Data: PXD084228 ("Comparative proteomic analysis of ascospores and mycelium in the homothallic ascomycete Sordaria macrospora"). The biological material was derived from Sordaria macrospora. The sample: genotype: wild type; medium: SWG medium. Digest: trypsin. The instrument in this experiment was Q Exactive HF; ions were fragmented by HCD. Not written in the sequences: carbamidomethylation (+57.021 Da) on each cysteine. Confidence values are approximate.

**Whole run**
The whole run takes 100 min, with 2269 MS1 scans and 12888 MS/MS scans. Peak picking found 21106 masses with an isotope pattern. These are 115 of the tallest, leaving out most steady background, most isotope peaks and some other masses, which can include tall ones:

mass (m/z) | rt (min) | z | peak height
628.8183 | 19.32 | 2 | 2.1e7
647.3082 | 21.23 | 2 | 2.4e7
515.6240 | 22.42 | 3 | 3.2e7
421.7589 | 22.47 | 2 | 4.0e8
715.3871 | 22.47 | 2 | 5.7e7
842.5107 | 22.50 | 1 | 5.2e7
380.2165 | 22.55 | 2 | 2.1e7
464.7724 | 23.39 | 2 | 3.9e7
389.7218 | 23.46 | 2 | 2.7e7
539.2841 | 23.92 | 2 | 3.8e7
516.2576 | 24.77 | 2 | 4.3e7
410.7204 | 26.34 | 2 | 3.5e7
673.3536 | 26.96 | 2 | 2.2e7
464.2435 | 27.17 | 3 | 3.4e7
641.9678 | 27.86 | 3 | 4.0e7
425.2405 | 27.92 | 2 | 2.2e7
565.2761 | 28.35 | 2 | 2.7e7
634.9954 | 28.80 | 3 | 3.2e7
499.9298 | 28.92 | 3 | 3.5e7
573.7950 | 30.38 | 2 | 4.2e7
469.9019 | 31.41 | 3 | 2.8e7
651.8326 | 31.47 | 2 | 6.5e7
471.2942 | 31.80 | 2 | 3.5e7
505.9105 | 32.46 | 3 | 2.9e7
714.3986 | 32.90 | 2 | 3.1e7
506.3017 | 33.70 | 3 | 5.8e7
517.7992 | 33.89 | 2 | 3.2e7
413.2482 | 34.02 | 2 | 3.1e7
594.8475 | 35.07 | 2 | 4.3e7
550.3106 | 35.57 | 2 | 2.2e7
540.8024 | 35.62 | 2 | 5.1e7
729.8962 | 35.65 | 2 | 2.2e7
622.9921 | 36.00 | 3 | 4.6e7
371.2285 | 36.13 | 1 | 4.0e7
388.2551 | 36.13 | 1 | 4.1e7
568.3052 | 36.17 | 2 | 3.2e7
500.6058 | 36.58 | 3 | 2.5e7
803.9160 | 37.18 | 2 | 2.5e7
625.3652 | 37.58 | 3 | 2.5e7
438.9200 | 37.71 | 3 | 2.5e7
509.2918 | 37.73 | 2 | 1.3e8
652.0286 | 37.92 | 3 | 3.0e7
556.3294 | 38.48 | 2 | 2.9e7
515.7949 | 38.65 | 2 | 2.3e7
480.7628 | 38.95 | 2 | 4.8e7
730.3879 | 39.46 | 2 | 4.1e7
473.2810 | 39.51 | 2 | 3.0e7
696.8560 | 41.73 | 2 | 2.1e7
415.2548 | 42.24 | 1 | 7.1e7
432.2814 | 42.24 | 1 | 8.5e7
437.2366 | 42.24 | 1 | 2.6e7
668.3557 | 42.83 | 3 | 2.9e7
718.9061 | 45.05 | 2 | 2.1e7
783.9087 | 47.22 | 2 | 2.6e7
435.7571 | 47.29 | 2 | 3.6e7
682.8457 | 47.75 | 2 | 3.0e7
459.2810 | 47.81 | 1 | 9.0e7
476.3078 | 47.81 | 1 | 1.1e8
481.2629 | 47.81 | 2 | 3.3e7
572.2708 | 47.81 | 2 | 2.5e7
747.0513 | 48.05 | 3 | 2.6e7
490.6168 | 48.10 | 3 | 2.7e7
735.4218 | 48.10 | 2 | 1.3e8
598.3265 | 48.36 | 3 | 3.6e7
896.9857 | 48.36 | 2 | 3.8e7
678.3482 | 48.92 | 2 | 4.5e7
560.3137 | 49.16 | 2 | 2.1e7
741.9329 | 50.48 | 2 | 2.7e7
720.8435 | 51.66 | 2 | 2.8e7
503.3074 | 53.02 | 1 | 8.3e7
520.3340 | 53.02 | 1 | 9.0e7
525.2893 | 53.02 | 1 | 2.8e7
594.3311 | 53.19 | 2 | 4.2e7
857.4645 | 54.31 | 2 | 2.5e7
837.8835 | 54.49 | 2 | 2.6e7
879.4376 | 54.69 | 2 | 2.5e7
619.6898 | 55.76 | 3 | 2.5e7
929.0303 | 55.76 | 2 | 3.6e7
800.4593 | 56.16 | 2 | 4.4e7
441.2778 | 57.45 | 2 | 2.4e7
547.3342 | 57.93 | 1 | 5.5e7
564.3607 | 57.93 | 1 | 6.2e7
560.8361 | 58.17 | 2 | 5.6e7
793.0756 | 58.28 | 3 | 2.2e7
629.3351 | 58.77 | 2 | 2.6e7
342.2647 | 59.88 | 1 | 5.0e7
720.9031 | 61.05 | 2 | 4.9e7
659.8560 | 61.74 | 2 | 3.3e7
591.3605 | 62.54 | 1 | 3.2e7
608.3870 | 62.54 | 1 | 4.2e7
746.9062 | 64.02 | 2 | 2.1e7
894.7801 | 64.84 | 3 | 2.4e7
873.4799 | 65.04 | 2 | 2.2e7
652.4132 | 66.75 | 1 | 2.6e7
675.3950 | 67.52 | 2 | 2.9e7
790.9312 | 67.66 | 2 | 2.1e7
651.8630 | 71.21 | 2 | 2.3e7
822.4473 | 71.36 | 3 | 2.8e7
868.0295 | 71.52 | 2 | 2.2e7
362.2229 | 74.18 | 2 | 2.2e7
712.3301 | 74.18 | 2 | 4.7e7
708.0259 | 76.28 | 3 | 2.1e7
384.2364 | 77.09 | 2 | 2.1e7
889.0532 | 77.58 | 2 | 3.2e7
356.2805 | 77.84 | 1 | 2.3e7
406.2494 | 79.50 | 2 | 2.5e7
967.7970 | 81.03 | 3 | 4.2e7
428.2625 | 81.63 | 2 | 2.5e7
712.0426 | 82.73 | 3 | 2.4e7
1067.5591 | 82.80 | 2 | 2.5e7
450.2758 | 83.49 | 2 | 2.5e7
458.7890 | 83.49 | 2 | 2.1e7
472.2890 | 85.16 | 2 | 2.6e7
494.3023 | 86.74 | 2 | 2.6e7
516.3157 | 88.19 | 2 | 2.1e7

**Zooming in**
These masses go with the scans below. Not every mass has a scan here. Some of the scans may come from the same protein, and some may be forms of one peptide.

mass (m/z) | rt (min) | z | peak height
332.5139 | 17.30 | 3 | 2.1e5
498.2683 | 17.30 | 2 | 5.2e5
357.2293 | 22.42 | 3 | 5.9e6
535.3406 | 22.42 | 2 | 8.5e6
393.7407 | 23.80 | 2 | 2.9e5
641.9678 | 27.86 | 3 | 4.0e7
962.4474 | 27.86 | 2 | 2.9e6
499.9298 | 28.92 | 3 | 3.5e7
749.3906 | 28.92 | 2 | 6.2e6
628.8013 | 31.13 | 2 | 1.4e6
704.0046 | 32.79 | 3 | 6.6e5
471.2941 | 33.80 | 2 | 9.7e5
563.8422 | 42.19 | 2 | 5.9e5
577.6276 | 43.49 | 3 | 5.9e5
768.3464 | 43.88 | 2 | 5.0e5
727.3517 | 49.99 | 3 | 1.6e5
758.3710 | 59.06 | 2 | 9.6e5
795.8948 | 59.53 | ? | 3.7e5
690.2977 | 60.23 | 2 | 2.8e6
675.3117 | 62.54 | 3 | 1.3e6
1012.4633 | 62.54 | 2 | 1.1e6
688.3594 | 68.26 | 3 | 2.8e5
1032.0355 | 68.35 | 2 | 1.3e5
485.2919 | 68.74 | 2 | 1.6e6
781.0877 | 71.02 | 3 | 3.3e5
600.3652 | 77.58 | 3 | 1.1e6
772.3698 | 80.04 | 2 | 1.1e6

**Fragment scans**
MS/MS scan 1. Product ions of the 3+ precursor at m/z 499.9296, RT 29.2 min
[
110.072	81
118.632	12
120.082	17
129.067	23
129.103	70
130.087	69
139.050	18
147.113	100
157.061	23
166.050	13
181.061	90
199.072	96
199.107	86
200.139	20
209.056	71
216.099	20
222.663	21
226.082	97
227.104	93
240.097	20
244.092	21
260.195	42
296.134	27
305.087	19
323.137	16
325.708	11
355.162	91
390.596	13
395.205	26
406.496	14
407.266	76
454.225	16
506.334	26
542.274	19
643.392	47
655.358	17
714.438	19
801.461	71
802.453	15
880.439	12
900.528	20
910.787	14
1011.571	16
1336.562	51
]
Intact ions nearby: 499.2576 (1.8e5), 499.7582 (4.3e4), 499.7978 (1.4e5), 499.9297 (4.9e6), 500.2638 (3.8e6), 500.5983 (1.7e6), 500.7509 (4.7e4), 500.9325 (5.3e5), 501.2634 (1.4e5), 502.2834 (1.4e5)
Peak annotations:
  110.072 H immonium
  120.082 F immonium
  129.103 y1-H2O
  130.087 y1-NH3
  147.113 y1
  199.107 int PE-CO
  216.099 a2
  226.082 b2-H2O
  227.104 int PE
  244.092 b2
  260.195 y2
  296.134 int SAH
  323.137 b3-H2O
  355.162 int PEQ
  395.205 int VSAH
  407.266 y3
  506.334 y4
  643.392 y5
  714.438 y6
  801.461 y7
  900.528 y8
  1011.571 y9-NH3
Leading candidate: ENPEQVSAHVFLK
Confidence in the match: very high, 99%

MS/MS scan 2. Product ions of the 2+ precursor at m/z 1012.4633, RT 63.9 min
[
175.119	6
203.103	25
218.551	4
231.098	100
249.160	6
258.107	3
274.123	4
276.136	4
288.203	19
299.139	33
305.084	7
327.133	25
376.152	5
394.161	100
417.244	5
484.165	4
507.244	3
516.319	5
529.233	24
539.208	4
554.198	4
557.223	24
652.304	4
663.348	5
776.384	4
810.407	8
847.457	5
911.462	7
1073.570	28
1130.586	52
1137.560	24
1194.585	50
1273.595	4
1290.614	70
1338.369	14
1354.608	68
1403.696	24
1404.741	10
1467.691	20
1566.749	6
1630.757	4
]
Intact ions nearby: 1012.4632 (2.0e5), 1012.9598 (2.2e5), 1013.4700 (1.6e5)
Peak annotations:
  175.119 y1
  203.103 a2
  231.098 b2
  274.123 int IC
  288.203 y2
  299.139 int YY-CO
  327.133 int YY
  376.152 b3-H2O
  394.161 b3
  417.244 y3
  516.319 y4
  539.208 b4-H2O
  557.223 b4
  652.304 b5-H2O
  663.348 y5
  810.407 y6
  911.462 y7
  1130.586 y10-CH4SO
  1137.560 y9
  1194.585 y10
  1290.614 y11-CH4SO
  1354.608 y11
  1403.696 y12-CH4SO
  1467.691 y12
  1566.749 y13-CH4SO
  1630.757 y13
Leading candidate: TEYYICGPETFM[Oxidation]VEIR
Confidence in the match: very high, 99%

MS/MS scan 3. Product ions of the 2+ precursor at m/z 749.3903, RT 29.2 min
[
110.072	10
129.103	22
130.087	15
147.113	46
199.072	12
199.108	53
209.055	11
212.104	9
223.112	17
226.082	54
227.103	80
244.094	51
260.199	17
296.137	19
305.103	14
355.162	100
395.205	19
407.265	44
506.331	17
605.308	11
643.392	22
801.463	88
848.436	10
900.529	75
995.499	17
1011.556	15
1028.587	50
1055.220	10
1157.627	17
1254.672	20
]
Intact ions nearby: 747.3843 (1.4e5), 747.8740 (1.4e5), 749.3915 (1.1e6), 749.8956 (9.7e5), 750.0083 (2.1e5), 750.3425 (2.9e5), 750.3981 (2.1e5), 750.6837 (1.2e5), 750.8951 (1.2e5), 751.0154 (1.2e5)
Same neutral mass as scan 1, at another charge and at about the same time. The peaks in common include that scan's b2, y1, y2, y3, y4, y5, y7 and y8.
Peak annotations:
  110.072 H immonium
  129.103 y1-H2O
  130.087 y1-NH3
  147.113 y1
  199.108 int PE-CO
  212.104 int NP
  226.082 b2-H2O
  227.103 int PE
  244.094 b2
  260.199 y2
  296.137 int SAH
  355.162 int PEQ
  395.205 int VSAH
  407.265 y3
  506.331 y4
  643.392 y5
  801.463 y7
  900.529 y8
  1011.556 y9-NH3
  1028.587 y9
  1157.627 y10
  1254.672 y11
Leading candidate: ENPEQVSAHVFLK
Confidence in the match: very high, 99%

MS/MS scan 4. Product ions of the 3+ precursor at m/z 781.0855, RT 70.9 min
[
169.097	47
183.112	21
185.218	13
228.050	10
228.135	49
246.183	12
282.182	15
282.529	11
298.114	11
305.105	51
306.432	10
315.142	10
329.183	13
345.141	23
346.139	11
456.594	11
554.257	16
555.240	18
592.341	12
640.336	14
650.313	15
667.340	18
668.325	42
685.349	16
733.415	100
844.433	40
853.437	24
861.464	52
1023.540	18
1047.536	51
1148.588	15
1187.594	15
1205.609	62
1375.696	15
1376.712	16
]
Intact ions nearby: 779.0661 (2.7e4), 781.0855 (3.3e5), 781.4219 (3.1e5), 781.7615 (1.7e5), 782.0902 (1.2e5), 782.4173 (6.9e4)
Peak annotations:
  169.097 int PA
  228.135 b2
  246.183 y2
  282.182 int IPA
  315.142 int WQ
  329.183 b3
  345.141 int TGAD
  554.257 b6-H2O
  555.240 b6-NH3
  667.340 b7-H2O
  668.325 b7-NH3
  685.349 b7
  733.415 y7
  844.433 y8-NH3
  853.437 b9
  861.464 y8
  1023.540 b11
  1047.536 y9
  1148.588 y10
  1187.594 y11-H2O
  1205.609 y11
  1375.696 y13
  1376.712 y13 isotope
Leading candidate: LNTGADIPALGLGTWQGESTLVK
Confidence in the match: very high, 99%

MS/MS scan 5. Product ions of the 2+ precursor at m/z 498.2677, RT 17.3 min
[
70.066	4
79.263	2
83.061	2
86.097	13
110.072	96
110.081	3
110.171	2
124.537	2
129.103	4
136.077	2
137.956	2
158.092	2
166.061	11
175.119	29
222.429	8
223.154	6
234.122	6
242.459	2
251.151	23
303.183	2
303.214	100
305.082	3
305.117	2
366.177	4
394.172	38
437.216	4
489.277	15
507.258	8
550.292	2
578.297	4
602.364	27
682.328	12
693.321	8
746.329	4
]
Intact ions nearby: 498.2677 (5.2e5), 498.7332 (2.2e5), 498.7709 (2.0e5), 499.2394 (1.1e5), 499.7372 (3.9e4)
Peak annotations:
  86.097 L/I immonium
  110.072 H immonium
  158.092 y1-NH3
  175.119 y1
  223.154 int LH-CO
  251.151 int LH
  303.214 y2
  366.177 a3
  394.172 b3
  437.216 int HLAD
  489.277 y4
  507.258 b4
  578.297 b5
  602.364 y5
  693.321 b6
Leading candidate: [Formyl]-DLHLADKR
Confidence in the match: high, 85%
Alternatives: something else, very low, 15%

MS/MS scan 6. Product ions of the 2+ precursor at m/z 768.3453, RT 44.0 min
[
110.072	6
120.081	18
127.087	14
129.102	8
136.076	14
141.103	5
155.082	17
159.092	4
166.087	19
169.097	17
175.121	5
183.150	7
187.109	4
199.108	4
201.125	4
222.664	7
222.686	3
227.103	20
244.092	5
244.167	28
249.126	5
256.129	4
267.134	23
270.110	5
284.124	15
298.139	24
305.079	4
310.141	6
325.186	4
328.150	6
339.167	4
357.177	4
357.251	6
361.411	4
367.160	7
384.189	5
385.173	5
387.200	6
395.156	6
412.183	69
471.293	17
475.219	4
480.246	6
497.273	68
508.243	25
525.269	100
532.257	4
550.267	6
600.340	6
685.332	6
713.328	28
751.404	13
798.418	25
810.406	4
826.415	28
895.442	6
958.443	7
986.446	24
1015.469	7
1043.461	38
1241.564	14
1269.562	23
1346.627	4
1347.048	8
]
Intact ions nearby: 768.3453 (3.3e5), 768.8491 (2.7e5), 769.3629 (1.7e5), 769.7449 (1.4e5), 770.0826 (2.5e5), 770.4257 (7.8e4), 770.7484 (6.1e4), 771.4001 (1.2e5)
Peak annotations:
  120.081 F immonium
  136.076 Y immonium
  166.087 y1
  249.126 y2-H2O
  267.134 y2
  284.124 int GPE
  310.141 int PET-H2O
  328.150 int PET
  385.173 int GPET
  387.200 b3
  475.219 y4-H2O
  532.257 b4-H2O
  550.267 b4
  685.332 a5
  713.328 b5
  798.418 a6
  826.415 b6
  958.443 a7
  986.446 b7
  1015.469 a8
  1043.461 b8
  1241.564 a10
  1269.562 b10
Leading candidate: RTEYYICGPETF
Confidence in the match: very high, 99%

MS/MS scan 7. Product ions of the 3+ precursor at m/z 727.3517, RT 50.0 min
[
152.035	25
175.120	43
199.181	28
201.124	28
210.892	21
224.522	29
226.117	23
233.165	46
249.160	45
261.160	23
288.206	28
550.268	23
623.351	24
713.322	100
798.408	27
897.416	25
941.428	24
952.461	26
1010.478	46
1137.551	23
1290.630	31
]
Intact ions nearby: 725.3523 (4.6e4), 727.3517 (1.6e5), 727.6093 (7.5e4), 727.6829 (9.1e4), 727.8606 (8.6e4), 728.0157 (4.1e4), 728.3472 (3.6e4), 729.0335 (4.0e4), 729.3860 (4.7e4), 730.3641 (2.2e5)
Against scan 2, the neutral mass is about 156.12 Da heavier. Shared peaks include that scan's y1, y2 and y9.
Peak annotations:
  175.120 y1
  288.206 y2
  550.268 b4
  713.322 b5
  897.416 y14(2+)
  1137.551 y9
Leading candidate: RTEYYICGPETFM[Oxidation]VEIR
Confidence in the match: moderate, 70%
Alternatives: something else, very low, 30%

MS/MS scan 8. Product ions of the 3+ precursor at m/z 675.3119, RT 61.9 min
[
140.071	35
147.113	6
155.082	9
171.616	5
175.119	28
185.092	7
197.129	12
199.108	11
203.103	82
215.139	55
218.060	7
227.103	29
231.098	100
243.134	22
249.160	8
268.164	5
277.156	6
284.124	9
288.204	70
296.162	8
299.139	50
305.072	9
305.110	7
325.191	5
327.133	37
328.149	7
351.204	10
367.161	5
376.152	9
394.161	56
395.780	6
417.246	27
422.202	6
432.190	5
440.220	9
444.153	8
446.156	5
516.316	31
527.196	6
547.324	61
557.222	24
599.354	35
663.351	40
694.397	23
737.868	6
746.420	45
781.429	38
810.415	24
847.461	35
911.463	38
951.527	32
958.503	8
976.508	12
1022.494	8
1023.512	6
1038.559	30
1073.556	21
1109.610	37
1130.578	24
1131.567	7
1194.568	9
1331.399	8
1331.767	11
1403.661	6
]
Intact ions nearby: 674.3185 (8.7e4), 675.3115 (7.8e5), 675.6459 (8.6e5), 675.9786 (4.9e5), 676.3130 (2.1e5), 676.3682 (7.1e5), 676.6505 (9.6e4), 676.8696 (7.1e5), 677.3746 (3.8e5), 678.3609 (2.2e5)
Same neutral mass as scan 2, at another charge, but 2 min earlier. Recurring here: that scan's y1, y2, y3, y4, y5, y6, y7 and y10.
Peak annotations:
  175.119 y1
  203.103 a2
  231.098 b2
  284.124 int GPE
  288.204 y2
  328.149 int PET
  376.152 b3-H2O
  394.161 b3
  417.246 y3
  440.220 int YYI
  444.153 int CGPE
  516.316 y4
  557.222 b4
  599.354 y5-CH4SO
  663.351 y5
  746.420 y6-CH4SO
  810.415 y6
  911.463 y7
  976.508 y8-CH4SO
  1022.494 y8-H2O
  1073.556 y9-CH4SO
  1130.578 y10-CH4SO
  1194.568 y10
Leading candidate: TEYYICGPETFM[Oxidation]VEIR
Confidence in the match: very high, 99%

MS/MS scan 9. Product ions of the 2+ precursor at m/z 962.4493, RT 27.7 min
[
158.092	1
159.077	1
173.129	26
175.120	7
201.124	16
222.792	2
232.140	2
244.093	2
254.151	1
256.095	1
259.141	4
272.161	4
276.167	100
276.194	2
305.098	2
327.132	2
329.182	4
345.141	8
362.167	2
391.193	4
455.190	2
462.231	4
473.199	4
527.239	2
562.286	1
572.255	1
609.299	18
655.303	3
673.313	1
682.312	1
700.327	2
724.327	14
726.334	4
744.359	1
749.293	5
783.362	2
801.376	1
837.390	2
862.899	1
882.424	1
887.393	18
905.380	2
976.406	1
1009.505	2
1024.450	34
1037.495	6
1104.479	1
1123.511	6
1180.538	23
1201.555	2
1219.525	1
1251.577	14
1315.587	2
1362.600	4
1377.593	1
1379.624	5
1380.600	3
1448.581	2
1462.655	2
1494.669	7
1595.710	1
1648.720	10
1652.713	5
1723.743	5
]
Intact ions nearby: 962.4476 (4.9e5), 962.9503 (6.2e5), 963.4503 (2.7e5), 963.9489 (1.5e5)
Peak annotations:
  158.092 y1-NH3
  159.077 int GT
  173.129 a2
  175.120 y1
  201.124 b2
  244.093 int DQ
  254.151 b3-H2O
  259.141 y2-NH3
  272.161 b3
  276.167 y2
  327.132 int TDQ-H2O
  329.182 b4
  345.141 int TDQ
  391.193 y3
  462.231 y4
  527.239 b6-H2O
  609.299 y5
  655.303 b7-H2O
  673.313 b7
  724.327 y6
  726.334 b8-H2O
  744.359 b8
  783.362 b9-H2O
  801.376 b9
  882.424 b10-H2O
  887.393 y7
  1009.505 a11
  1024.450 y8
  1037.495 b11
  1123.511 y9
  1180.538 y10
  1251.577 y11
  1315.587 b13
  1362.600 y12-NH3
  1379.624 y12
  1462.655 b14
  1494.669 y13
  1595.710 y14
  1648.720 b16
  1652.713 y15
  1723.743 y16
Leading candidate: TVAGTDQAGVHYDFADTR
Confidence in the match: very high, 99%

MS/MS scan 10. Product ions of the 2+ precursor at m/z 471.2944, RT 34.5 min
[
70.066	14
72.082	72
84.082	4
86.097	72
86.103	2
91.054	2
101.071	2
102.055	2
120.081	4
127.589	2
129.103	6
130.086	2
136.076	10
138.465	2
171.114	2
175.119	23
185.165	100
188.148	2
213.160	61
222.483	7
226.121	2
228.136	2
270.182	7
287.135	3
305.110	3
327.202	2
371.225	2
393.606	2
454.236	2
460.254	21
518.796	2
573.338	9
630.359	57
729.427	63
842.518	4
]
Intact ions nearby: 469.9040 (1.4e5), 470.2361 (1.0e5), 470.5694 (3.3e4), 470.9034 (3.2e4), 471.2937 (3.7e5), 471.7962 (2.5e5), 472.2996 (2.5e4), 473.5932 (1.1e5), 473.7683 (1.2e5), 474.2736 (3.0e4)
Peak annotations:
  72.082 V immonium
  86.097 L/I immonium
  102.055 E immonium
  171.114 int GL
  175.119 y1
  185.165 a2
  213.160 b2
  228.136 int GLG
  270.182 int LVG
  287.135 y2-NH3
  327.202 int VGLG
  460.254 y4
  573.338 y5
  630.359 y6
  729.427 y7
  842.518 y8
Leading candidate: VLVGLGVER
Confidence in the match: very high, 99%

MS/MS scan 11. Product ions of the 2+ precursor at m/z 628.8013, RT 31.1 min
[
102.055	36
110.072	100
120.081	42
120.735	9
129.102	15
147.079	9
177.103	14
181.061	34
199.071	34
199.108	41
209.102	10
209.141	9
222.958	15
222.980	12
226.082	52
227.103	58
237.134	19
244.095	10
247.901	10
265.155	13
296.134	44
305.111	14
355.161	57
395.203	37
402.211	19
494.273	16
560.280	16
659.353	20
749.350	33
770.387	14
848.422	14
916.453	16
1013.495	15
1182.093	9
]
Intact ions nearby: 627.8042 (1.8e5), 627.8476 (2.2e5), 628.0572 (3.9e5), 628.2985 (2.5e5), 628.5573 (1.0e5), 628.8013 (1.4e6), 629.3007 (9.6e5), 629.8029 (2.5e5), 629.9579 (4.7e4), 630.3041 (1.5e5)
Against scan 3, the neutral mass is about 241.18 Da lighter. The peaks in common include scan 3's b2. Shifted by that mass: scan 3's y4 to 265.155 (y2 here), y5 to 402.211 (y3 here), y7 to 560.280 (y5 here), y8 to 659.353 (y6 here), y10 to 916.453 (y8 here).
Peak annotations:
  102.055 a1
  110.072 H immonium
  120.081 F immonium
  199.108 int PE-CO
  209.102 int AH
  209.141 int HV-CO
  226.082 b2-H2O
  227.103 int PE
  237.134 int HV
  244.095 b2
  265.155 y2
  296.134 int SAH
  355.161 int PEQ
  395.203 int VSAH
  402.211 y3
  560.280 y5
  659.353 y6
  770.387 y7-NH3
  916.453 y8
  1013.495 y9
Leading candidate: ENPEQVSAHVF
Confidence in the match: very high, 99%

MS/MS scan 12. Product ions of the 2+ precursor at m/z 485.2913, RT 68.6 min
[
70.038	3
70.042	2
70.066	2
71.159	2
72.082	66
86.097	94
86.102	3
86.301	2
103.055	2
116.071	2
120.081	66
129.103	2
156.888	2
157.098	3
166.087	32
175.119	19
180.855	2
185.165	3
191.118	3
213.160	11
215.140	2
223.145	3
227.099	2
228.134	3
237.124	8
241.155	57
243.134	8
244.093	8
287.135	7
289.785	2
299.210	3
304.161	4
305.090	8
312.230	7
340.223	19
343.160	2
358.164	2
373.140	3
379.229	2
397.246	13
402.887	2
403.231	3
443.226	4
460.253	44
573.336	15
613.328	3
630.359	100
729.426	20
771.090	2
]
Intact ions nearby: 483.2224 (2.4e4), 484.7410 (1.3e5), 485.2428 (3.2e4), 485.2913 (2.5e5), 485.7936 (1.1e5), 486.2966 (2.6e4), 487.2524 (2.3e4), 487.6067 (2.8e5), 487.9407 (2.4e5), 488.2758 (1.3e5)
Relative to scan 10, the neutral mass is about 27.99 Da heavier. Recurring here: that scan's y1, y4, y5, y6 and y7. Moved by the same mass: that scan's b2 to 241.155.
Peak annotations:
  72.082 V immonium
  86.097 L/I immonium
  129.103 int VG-CO
  157.098 int VG
  175.119 y1
  213.160 a2
  223.145 b2-H2O
  228.134 int GLG
  241.155 b2
  287.135 y2-NH3
  304.161 y2
  312.230 a3
  340.223 b3
  397.246 b4
  403.231 y3
  443.226 y4-NH3
  460.253 y4
  573.336 y5
  613.328 y6-NH3
  630.359 y6
  729.426 y7
Leading candidate: [Formyl]-VLVGLGVER
Confidence in the match: high, 90%

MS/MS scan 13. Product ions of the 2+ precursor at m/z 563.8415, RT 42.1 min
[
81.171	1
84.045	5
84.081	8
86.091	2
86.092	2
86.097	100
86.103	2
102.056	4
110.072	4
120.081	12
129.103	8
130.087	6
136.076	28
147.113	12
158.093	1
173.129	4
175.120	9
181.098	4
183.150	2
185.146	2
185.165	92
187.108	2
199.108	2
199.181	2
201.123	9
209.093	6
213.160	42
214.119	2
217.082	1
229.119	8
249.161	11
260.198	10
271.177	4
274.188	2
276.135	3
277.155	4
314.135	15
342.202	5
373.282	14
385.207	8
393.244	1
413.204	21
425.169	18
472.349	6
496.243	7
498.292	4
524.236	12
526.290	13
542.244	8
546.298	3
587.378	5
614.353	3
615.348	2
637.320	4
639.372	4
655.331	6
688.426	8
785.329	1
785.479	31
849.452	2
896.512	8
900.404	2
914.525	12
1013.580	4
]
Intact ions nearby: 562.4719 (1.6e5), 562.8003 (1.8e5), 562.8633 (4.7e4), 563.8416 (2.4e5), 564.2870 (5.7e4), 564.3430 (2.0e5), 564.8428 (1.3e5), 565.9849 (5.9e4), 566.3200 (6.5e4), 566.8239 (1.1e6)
Peak annotations:
  84.045 E-H2O immonium
  84.081 K-NH3 immonium
  86.097 L/I immonium
  102.056 E immonium
  129.103 y1-H2O
  130.087 y1-NH3
  147.113 y1
  181.098 int PT-H2O
  185.165 a2
  199.108 int PT
  201.123 int VE-CO
  213.160 b2
  217.082 int TD
  229.119 int VE
  260.198 y2
  314.135 int PTD
  342.202 b3
  373.282 y3
  393.244 y7(2+)
  413.204 int PTDV
  472.349 y4
  498.292 y9-H2O(2+)
  526.290 int PTDVI
  587.378 y5
  637.320 b6-H2O
  639.372 int PTDVIL
  655.331 b6
  688.426 y6
  785.479 y7
  896.512 y8-H2O
  914.525 y8
Leading candidate: IVEPTDVILK
Confidence in the match: very high, 99%

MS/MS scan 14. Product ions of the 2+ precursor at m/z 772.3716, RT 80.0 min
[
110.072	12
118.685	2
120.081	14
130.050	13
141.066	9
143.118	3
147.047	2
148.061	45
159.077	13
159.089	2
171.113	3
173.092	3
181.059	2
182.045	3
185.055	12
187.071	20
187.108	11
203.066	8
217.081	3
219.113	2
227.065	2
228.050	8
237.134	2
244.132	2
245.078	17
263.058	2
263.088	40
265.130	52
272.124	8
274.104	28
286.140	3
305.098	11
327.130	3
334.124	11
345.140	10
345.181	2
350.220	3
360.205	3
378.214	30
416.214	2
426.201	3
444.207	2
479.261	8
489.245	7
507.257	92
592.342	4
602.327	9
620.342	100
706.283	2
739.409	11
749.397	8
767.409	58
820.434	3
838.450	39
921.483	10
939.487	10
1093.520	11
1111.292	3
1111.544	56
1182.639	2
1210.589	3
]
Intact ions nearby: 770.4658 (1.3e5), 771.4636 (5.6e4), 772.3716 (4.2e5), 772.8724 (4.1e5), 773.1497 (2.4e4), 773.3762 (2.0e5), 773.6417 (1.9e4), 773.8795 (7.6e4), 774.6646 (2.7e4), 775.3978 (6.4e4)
Peak annotations:
  110.072 H immonium
  120.081 F immonium
  130.050 y1-H2O
  141.066 int TG-H2O
  143.118 int VA-CO
  148.061 y1
  159.077 int TG
  171.113 int VA
  173.092 int AT
  187.071 int AD
  219.113 int FA
  237.134 a2
  245.078 y2-H2O
  263.088 y2
  265.130 b2
  272.124 int GDV
  274.104 int TGD
  286.140 int DVA
  334.124 y3
  345.140 int ATGD
  350.220 a3
  360.205 b3-H2O
  378.214 b3
  479.261 a4
  489.245 b4-H2O
  507.257 b4
  592.342 a5
  602.327 b5-H2O
  620.342 b5
  706.283 y7
  739.409 a6
  749.397 b6-H2O
  767.409 b6
  820.434 b7-H2O
  838.450 b7
  921.483 b8-H2O
  939.487 b8
  1111.544 b10
Leading candidate: [Formyl]-VHLELFATGDVADE
Confidence in the match: high, 90%

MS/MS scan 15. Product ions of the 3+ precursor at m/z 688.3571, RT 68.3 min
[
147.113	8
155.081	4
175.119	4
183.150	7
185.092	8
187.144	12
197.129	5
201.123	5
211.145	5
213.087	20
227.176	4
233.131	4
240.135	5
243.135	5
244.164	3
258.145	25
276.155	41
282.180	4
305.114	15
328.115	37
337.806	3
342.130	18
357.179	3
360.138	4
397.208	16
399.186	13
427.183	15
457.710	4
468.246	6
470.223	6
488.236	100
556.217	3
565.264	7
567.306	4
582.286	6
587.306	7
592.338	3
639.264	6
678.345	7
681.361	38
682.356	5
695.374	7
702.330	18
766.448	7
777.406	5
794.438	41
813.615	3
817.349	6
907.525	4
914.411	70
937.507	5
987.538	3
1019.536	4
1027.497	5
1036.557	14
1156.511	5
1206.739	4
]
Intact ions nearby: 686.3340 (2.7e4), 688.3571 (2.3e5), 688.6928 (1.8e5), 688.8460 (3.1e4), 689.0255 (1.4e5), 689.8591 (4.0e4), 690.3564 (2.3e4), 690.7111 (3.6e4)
Peak annotations:
  147.113 y1
  183.150 int PL-CO
  185.092 int PD-CO
  197.129 b2
  211.145 int PL
  213.087 int PD
  227.176 int LL
  243.135 int LE
  258.145 y2-H2O
  276.155 y2
  282.180 int PLA
  328.115 int PDD
  342.130 int PDE
  397.208 int PLAD
  427.183 int PDDV
  457.710 y8(2+)
  468.246 int PLADA
  470.223 y4-H2O
  488.236 y4
  567.306 b6
  582.286 int PLADAN
  587.306 y5
  639.264 int PDDVPD
  681.361 b7
  682.356 parent-H2O(3+)
  702.330 y6
  766.448 a8
  777.406 b8-NH3
  794.438 b8
  817.349 y7
  907.525 b9
  914.411 y8
  1019.536 b10-NH3
  1027.497 y9
  1036.557 b10
Leading candidate: VPLADANLLEIPDDVPDEK
Confidence in the match: very high, 99%

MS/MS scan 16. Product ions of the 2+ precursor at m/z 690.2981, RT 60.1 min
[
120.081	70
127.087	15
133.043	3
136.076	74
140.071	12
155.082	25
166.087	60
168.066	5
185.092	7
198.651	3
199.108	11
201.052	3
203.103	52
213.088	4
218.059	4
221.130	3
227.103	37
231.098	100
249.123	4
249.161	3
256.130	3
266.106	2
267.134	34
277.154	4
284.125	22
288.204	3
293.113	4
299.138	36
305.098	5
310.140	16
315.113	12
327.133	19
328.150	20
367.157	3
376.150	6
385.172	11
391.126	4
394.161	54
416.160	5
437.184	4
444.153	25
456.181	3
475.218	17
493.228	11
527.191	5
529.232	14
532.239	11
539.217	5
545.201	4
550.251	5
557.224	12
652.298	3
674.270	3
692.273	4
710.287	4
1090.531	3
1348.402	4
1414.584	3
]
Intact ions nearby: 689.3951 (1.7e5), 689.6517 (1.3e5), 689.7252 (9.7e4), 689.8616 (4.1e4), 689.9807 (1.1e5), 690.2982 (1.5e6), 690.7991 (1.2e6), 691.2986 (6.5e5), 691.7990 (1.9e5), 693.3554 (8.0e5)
Relative to scan 6, the neutral mass is about 156.09 Da lighter. Shared peaks include scan 6's y1 and y2. Shifted by that mass: scan 6's b3 to 231.098 (b2 here), b5 to 557.224 (b4 here).
Peak annotations:
  120.081 F immonium
  127.087 int GP-CO
  133.043 C(cam) immonium
  136.076 Y immonium
  155.082 int GP
  166.087 y1
  199.108 int PE-CO
  203.103 a2
  213.088 b2-H2O
  218.059 int CG
  227.103 int PE
  231.098 b2
  249.123 y2-H2O
  249.161 int YI-CO
  267.134 y2
  277.154 int YI
  284.125 int GPE
  293.113 int EY
  299.138 int YY-CO
  310.140 int PET-H2O
  315.113 int CGP
  327.133 int YY
  328.150 int PET
  376.150 b3-H2O
  385.172 int GPET
  394.161 b3
  437.184 int YIC
  444.153 int CGPE
  475.218 y4-H2O
  493.228 y4
  529.232 a4
  532.239 y5-H2O
  539.217 b4-H2O
  550.251 y5
  557.224 b4
  652.298 b5-H2O
  692.273 y6-H2O
  710.287 y6
Leading candidate: TEYYICGPETF
Confidence in the match: very high, 99%

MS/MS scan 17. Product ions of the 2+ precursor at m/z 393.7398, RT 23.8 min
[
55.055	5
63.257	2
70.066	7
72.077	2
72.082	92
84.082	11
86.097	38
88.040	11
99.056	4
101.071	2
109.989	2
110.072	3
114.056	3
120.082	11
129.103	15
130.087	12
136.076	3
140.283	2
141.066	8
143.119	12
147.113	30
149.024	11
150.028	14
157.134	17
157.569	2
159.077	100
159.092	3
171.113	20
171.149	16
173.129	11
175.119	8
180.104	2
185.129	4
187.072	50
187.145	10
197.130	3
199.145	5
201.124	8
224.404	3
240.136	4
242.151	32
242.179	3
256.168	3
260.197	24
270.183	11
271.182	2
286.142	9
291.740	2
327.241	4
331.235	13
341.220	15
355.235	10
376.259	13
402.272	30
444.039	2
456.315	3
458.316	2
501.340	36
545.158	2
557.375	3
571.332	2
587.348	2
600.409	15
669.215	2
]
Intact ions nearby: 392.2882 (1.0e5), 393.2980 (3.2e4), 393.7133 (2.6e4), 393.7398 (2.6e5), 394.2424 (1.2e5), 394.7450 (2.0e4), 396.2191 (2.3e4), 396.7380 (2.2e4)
Peak annotations:
  72.082 V immonium
  84.082 K-NH3 immonium
  86.097 L/I immonium
  88.040 a1
  129.103 y1-H2O
  130.087 y1-NH3
  143.119 int AV-CO
  147.113 y1
  157.134 int AL-CO
  159.077 a2
  171.113 int AV
  171.149 int VV-CO
  185.129 int AL
  187.072 b2
  199.145 int VV
  242.151 int VAA
  256.168 int AAL
  260.197 y2
  270.183 int AVV
  286.142 b3
  331.235 y3
  341.220 int AVVA
  355.235 int VAAL
  402.272 y4
  501.340 y5
  600.409 y6
Leading candidate: DAVVAALK
Confidence in the match: very high, 99%

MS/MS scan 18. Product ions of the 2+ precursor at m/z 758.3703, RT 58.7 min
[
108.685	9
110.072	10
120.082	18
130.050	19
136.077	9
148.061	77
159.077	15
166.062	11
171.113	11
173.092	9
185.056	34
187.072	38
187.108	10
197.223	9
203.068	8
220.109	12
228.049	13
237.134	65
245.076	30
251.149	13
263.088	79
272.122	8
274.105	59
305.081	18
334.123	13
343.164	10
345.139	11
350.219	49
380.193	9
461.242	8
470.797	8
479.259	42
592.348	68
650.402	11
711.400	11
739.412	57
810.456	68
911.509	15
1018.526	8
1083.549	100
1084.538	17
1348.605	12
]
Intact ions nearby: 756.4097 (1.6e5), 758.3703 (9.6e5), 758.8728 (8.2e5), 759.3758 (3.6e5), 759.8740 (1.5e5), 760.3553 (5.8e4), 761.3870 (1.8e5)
Compared with scan 14, the neutral mass is about 28.00 Da lighter. The peaks in common include that scan's y1, y2 and y3. Shifted by that mass: that scan's b2 to 237.134, b3 to 350.219, b4 to 479.259, b5 to 592.348, b6 to 739.412.
Peak annotations:
  110.072 H immonium
  120.082 F immonium
  130.050 y1-H2O
  148.061 y1
  159.077 int TG
  171.113 int VA
  173.092 int AT
  187.072 int AD
  237.134 b2
  245.076 y2-H2O
  251.149 int HL
  263.088 y2
  272.122 int GDV
  274.105 int TGD
  334.123 y3
  343.164 int GDVA
  345.139 int ATGD
  350.219 b3
  380.193 int HLE
  461.242 int ELFA
  479.259 b4
  592.348 b5
  739.412 b6
  810.456 b7
  911.509 b8
  1083.549 b10
Leading candidate: VHLELFATGDVADE
Confidence in the match: very high, 99%

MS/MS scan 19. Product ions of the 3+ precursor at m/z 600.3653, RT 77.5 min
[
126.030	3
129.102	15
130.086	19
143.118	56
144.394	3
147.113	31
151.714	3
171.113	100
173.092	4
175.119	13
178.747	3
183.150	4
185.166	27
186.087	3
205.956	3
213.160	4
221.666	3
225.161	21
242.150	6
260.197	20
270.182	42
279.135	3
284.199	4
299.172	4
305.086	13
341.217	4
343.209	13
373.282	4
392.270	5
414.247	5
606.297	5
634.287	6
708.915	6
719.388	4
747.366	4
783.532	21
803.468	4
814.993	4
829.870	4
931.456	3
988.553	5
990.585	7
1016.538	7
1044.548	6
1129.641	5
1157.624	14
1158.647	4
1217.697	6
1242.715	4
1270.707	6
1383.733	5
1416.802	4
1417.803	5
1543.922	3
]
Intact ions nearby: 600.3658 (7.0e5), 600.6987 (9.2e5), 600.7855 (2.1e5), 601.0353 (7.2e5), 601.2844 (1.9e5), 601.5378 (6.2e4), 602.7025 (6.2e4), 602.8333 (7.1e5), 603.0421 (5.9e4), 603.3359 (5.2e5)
Peak annotations: no assignments
Leading candidate: no reliable match

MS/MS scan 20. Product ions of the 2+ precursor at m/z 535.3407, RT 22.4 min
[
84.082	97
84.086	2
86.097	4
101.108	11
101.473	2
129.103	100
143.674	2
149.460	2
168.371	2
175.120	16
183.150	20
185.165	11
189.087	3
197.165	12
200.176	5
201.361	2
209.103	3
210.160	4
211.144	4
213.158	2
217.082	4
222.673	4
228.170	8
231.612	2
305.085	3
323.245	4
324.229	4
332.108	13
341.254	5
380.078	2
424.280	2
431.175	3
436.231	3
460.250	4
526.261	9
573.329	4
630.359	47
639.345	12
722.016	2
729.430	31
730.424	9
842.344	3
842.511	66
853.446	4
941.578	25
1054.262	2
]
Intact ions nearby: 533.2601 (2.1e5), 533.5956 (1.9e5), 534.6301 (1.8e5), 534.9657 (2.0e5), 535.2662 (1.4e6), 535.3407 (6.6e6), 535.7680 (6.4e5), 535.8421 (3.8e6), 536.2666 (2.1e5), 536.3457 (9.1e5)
Compared with scan 10, the neutral mass is about 128.09 Da heavier. Recurring here: that scan's y1, y4, y5, y6, y7 and y8. Moved by the same mass: that scan's b2 to 341.254 (b3 here).
Peak annotations:
  84.082 K-NH3 immonium
  86.097 L/I immonium
  101.108 a1
  175.120 y1
  185.165 int VL-CO
  200.176 a2
  210.160 b2-H2O
  211.144 b2-NH3
  213.158 int VL
  228.170 b2
  323.245 b3-H2O
  324.229 b3-NH3
  341.254 b3
  460.250 y4
  573.329 y5
  630.359 y6
  729.430 y7
  842.511 y8
  941.578 y9
Leading candidate: KVLVGLGVER
Confidence in the match: very high, 99%

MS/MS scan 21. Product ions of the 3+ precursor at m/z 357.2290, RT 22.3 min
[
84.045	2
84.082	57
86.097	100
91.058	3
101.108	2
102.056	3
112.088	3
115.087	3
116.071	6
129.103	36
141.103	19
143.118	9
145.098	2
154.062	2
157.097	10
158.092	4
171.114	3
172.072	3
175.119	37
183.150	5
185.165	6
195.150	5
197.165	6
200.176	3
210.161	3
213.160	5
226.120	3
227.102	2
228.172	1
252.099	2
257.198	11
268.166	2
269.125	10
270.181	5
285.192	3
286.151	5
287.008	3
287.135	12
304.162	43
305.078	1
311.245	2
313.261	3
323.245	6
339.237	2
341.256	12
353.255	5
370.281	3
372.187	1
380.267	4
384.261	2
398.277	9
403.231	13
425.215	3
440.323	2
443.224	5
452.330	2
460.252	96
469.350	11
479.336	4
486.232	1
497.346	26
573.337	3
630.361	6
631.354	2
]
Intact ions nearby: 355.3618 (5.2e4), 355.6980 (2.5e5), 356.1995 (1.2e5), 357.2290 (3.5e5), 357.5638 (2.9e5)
Same neutral mass as scan 20, in a different charge state and at about the same time. Recurring here: that scan's b2, b3, y1, y4, y5 and y6.
Peak annotations:
  84.045 E-H2O immonium
  84.082 K-NH3 immonium
  86.097 L/I immonium
  101.108 a1
  102.056 E immonium
  112.088 R-NH3 immonium
  129.103 int VG-CO
  143.118 int GL-CO
  157.097 int VG
  158.092 y1-NH3
  171.114 int GL
  175.119 y1
  185.165 int VL-CO
  200.176 a2
  210.161 b2-H2O
  213.160 int VL
  228.172 b2
  270.181 int LVG
  286.151 y2-H2O
  287.135 y2-NH3
  304.162 y2
  313.261 a3
  323.245 b3-H2O
  341.256 b3
  403.231 y3
  440.323 b4
  443.224 y4-NH3
  460.252 y4
  469.350 a5
  479.336 b5-H2O
  497.346 b5
  573.337 y5
  630.361 y6
Leading candidate: KVLVGLGVER
Confidence in the match: very high, 99%

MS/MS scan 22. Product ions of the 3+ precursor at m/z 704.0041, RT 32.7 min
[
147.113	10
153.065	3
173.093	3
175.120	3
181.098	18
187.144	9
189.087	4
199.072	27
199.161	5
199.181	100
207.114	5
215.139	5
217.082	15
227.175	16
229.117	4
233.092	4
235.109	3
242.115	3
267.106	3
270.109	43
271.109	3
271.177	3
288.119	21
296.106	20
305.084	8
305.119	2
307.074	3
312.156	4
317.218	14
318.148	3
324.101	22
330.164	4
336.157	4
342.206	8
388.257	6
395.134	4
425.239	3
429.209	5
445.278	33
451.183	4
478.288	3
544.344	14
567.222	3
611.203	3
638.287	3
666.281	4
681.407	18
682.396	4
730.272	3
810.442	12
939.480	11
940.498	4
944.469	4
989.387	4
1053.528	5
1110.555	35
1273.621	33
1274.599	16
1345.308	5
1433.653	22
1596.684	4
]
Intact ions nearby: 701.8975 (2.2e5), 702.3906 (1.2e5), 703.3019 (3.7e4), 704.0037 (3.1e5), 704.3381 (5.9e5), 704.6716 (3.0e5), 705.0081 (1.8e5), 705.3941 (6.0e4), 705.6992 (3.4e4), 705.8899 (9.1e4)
Peak annotations:
  147.113 y1
  173.093 int TA
  189.087 int DT-CO
  199.072 int DT-H2O
  199.181 a2
  207.114 int AY-CO
  217.082 int DT
  227.175 b2
  229.117 int ID
  235.109 int AY
  270.109 int DTA-H2O
  288.119 int DTA
  296.106 int YC-CO
  312.156 int IDT-H2O
  317.218 y3
  318.148 int TAY-H2O
  324.101 int YC
  330.164 int IDT
  336.157 int TAY
  342.206 b3
  388.257 y4
  425.239 b4-H2O
  445.278 y5
  451.183 int DTAY
  544.344 y6
  681.407 y7
  810.442 y8
  939.480 y9
  1053.528 y10
  1110.555 y11
  1273.621 y12
  1433.653 y13
  1596.684 y14
Leading candidate: LIDTAYCYGNEEHVGAGLK
Confidence in the match: very high, 99%

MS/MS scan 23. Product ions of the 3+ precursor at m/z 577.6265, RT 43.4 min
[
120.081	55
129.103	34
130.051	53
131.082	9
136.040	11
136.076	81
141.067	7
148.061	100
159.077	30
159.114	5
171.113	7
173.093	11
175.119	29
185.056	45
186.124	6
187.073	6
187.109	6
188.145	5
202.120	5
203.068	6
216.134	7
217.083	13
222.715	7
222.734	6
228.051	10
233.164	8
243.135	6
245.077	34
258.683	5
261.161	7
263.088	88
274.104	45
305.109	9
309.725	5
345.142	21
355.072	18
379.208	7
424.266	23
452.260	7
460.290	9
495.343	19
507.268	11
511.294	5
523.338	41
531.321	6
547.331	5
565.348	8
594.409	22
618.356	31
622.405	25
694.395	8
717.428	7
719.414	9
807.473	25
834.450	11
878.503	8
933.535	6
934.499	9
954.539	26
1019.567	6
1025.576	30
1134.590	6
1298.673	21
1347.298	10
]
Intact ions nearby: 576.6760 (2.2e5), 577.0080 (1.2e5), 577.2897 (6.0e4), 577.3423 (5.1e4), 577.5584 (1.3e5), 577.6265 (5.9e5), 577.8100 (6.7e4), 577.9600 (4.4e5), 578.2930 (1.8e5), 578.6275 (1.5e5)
Against scan 18, this peptide measures about 215.13 Da heavier. Recurring here: scan 18's y1 and y2. Shifted by that mass: that scan's b2 to 452.260 (b4 here), b3 to 565.348 (b5 here), b4 to 694.395 (b6 here), b5 to 807.473 (b7 here), b6 to 954.539 (b8 here).
Peak annotations:
  120.081 F immonium
  130.051 y1-H2O
  148.061 y1
  216.134 b2
  245.077 y2-H2O
  263.088 y2
  274.104 int TGD
  345.142 int ATGD
  424.266 a4
  452.260 b4
  547.331 b5-H2O
  565.348 b5
  694.395 b6
  807.473 b7
  954.539 b8
  1025.576 b9
  1298.673 b12
Leading candidate: SKVHLELFATGDVADE
Confidence in the match: very high, 99%

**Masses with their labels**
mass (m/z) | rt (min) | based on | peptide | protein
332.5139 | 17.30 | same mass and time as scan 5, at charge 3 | [Formyl]-DLHLADKR | nitric oxide dioxygenase (A0A8S8ZP45)
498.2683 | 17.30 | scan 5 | [Formyl]-DLHLADKR | nitric oxide dioxygenase (A0A8S8ZP45)
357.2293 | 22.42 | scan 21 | KVLVGLGVER | nitric oxide dioxygenase (A0A8S8ZP45)
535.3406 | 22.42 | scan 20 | KVLVGLGVER | nitric oxide dioxygenase (A0A8S8ZP45)
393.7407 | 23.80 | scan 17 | DAVVAALK | NADP-dependent oxidoreductase domain-containing protein (A0A8S8ZJY3)
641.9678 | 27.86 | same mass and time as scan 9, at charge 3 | TVAGTDQAGVHYDFADTR | nitric oxide dioxygenase (A0A8S8ZP45)
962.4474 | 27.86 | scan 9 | TVAGTDQAGVHYDFADTR | nitric oxide dioxygenase (A0A8S8ZP45)
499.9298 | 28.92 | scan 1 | ENPEQVSAHVFLK | nitric oxide dioxygenase (A0A8S8ZP45)
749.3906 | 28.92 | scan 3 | ENPEQVSAHVFLK | nitric oxide dioxygenase (A0A8S8ZP45)
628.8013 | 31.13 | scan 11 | ENPEQVSAHVF | nitric oxide dioxygenase (A0A8S8ZP45)
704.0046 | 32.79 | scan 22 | LIDTAYCYGNEEHVGAGLK | NADP-dependent oxidoreductase domain-containing protein (A0A8S8ZJY3)
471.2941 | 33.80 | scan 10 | VLVGLGVER | nitric oxide dioxygenase (A0A8S8ZP45)
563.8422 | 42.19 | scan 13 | IVEPTDVILK | Alcohol dehydrogenase-like N-terminal domain-containing protein (A0A8S8ZFX1)
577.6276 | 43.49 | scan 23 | SKVHLELFATGDVADE | nitric oxide dioxygenase (A0A8S8ZP45)
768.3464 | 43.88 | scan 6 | RTEYYICGPETF | nitric oxide dioxygenase (A0A8S8ZP45)
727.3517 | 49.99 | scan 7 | RTEYYICGPETFM[Oxidation]VEIR (uncertain) | nitric oxide dioxygenase (A0A8S8ZP45), if the peptide is right
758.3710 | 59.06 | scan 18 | VHLELFATGDVADE | nitric oxide dioxygenase (A0A8S8ZP45)
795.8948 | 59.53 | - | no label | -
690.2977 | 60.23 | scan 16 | TEYYICGPETF | nitric oxide dioxygenase (A0A8S8ZP45)
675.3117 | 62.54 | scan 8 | TEYYICGPETFM[Oxidation]VEIR | nitric oxide dioxygenase (A0A8S8ZP45)
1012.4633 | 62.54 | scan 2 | TEYYICGPETFM[Oxidation]VEIR | nitric oxide dioxygenase (A0A8S8ZP45)
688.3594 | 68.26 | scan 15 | VPLADANLLEIPDDVPDEK | Alcohol dehydrogenase-like N-terminal domain-containing protein (A0A8S8ZFX1)
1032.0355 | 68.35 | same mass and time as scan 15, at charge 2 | VPLADANLLEIPDDVPDEK | Alcohol dehydrogenase-like N-terminal domain-containing protein (A0A8S8ZFX1)
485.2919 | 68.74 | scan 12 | [Formyl]-VLVGLGVER | nitric oxide dioxygenase (A0A8S8ZP45)
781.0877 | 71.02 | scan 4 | LNTGADIPALGLGTWQGESTLVK | NADP-dependent oxidoreductase domain-containing protein (A0A8S8ZJY3)
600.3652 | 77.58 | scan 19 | no label | -
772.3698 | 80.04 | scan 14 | [Formyl]-VHLELFATGDVADE | nitric oxide dioxygenase (A0A8S8ZP45)

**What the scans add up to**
- Scans 1, 2, 3, 5, 6, 8, 9, 10, 11, 12, 14, 16, 18, 20, 21 and 23: 11 peptides of nitric oxide dioxygenase (SMACR_05696, A0A8S8ZP45). These scans cover residues 329-359 and 370-419 of its 419 residues. Scan 7 may belong here too.
- Scans 4, 17 and 22: 3 peptides of NADP-dependent oxidoreductase domain-containing protein (SMACR_06811, A0A8S8ZJY3). These scans cover residues 8-38 and 43-61 of its 310 residues.
- Scans 13 and 15: 2 peptides of Alcohol dehydrogenase-like N-terminal domain-containing protein (SMACR_05859, A0A8S8ZFX1). These scans cover residues 61-70 and 183-201 of its 455 residues.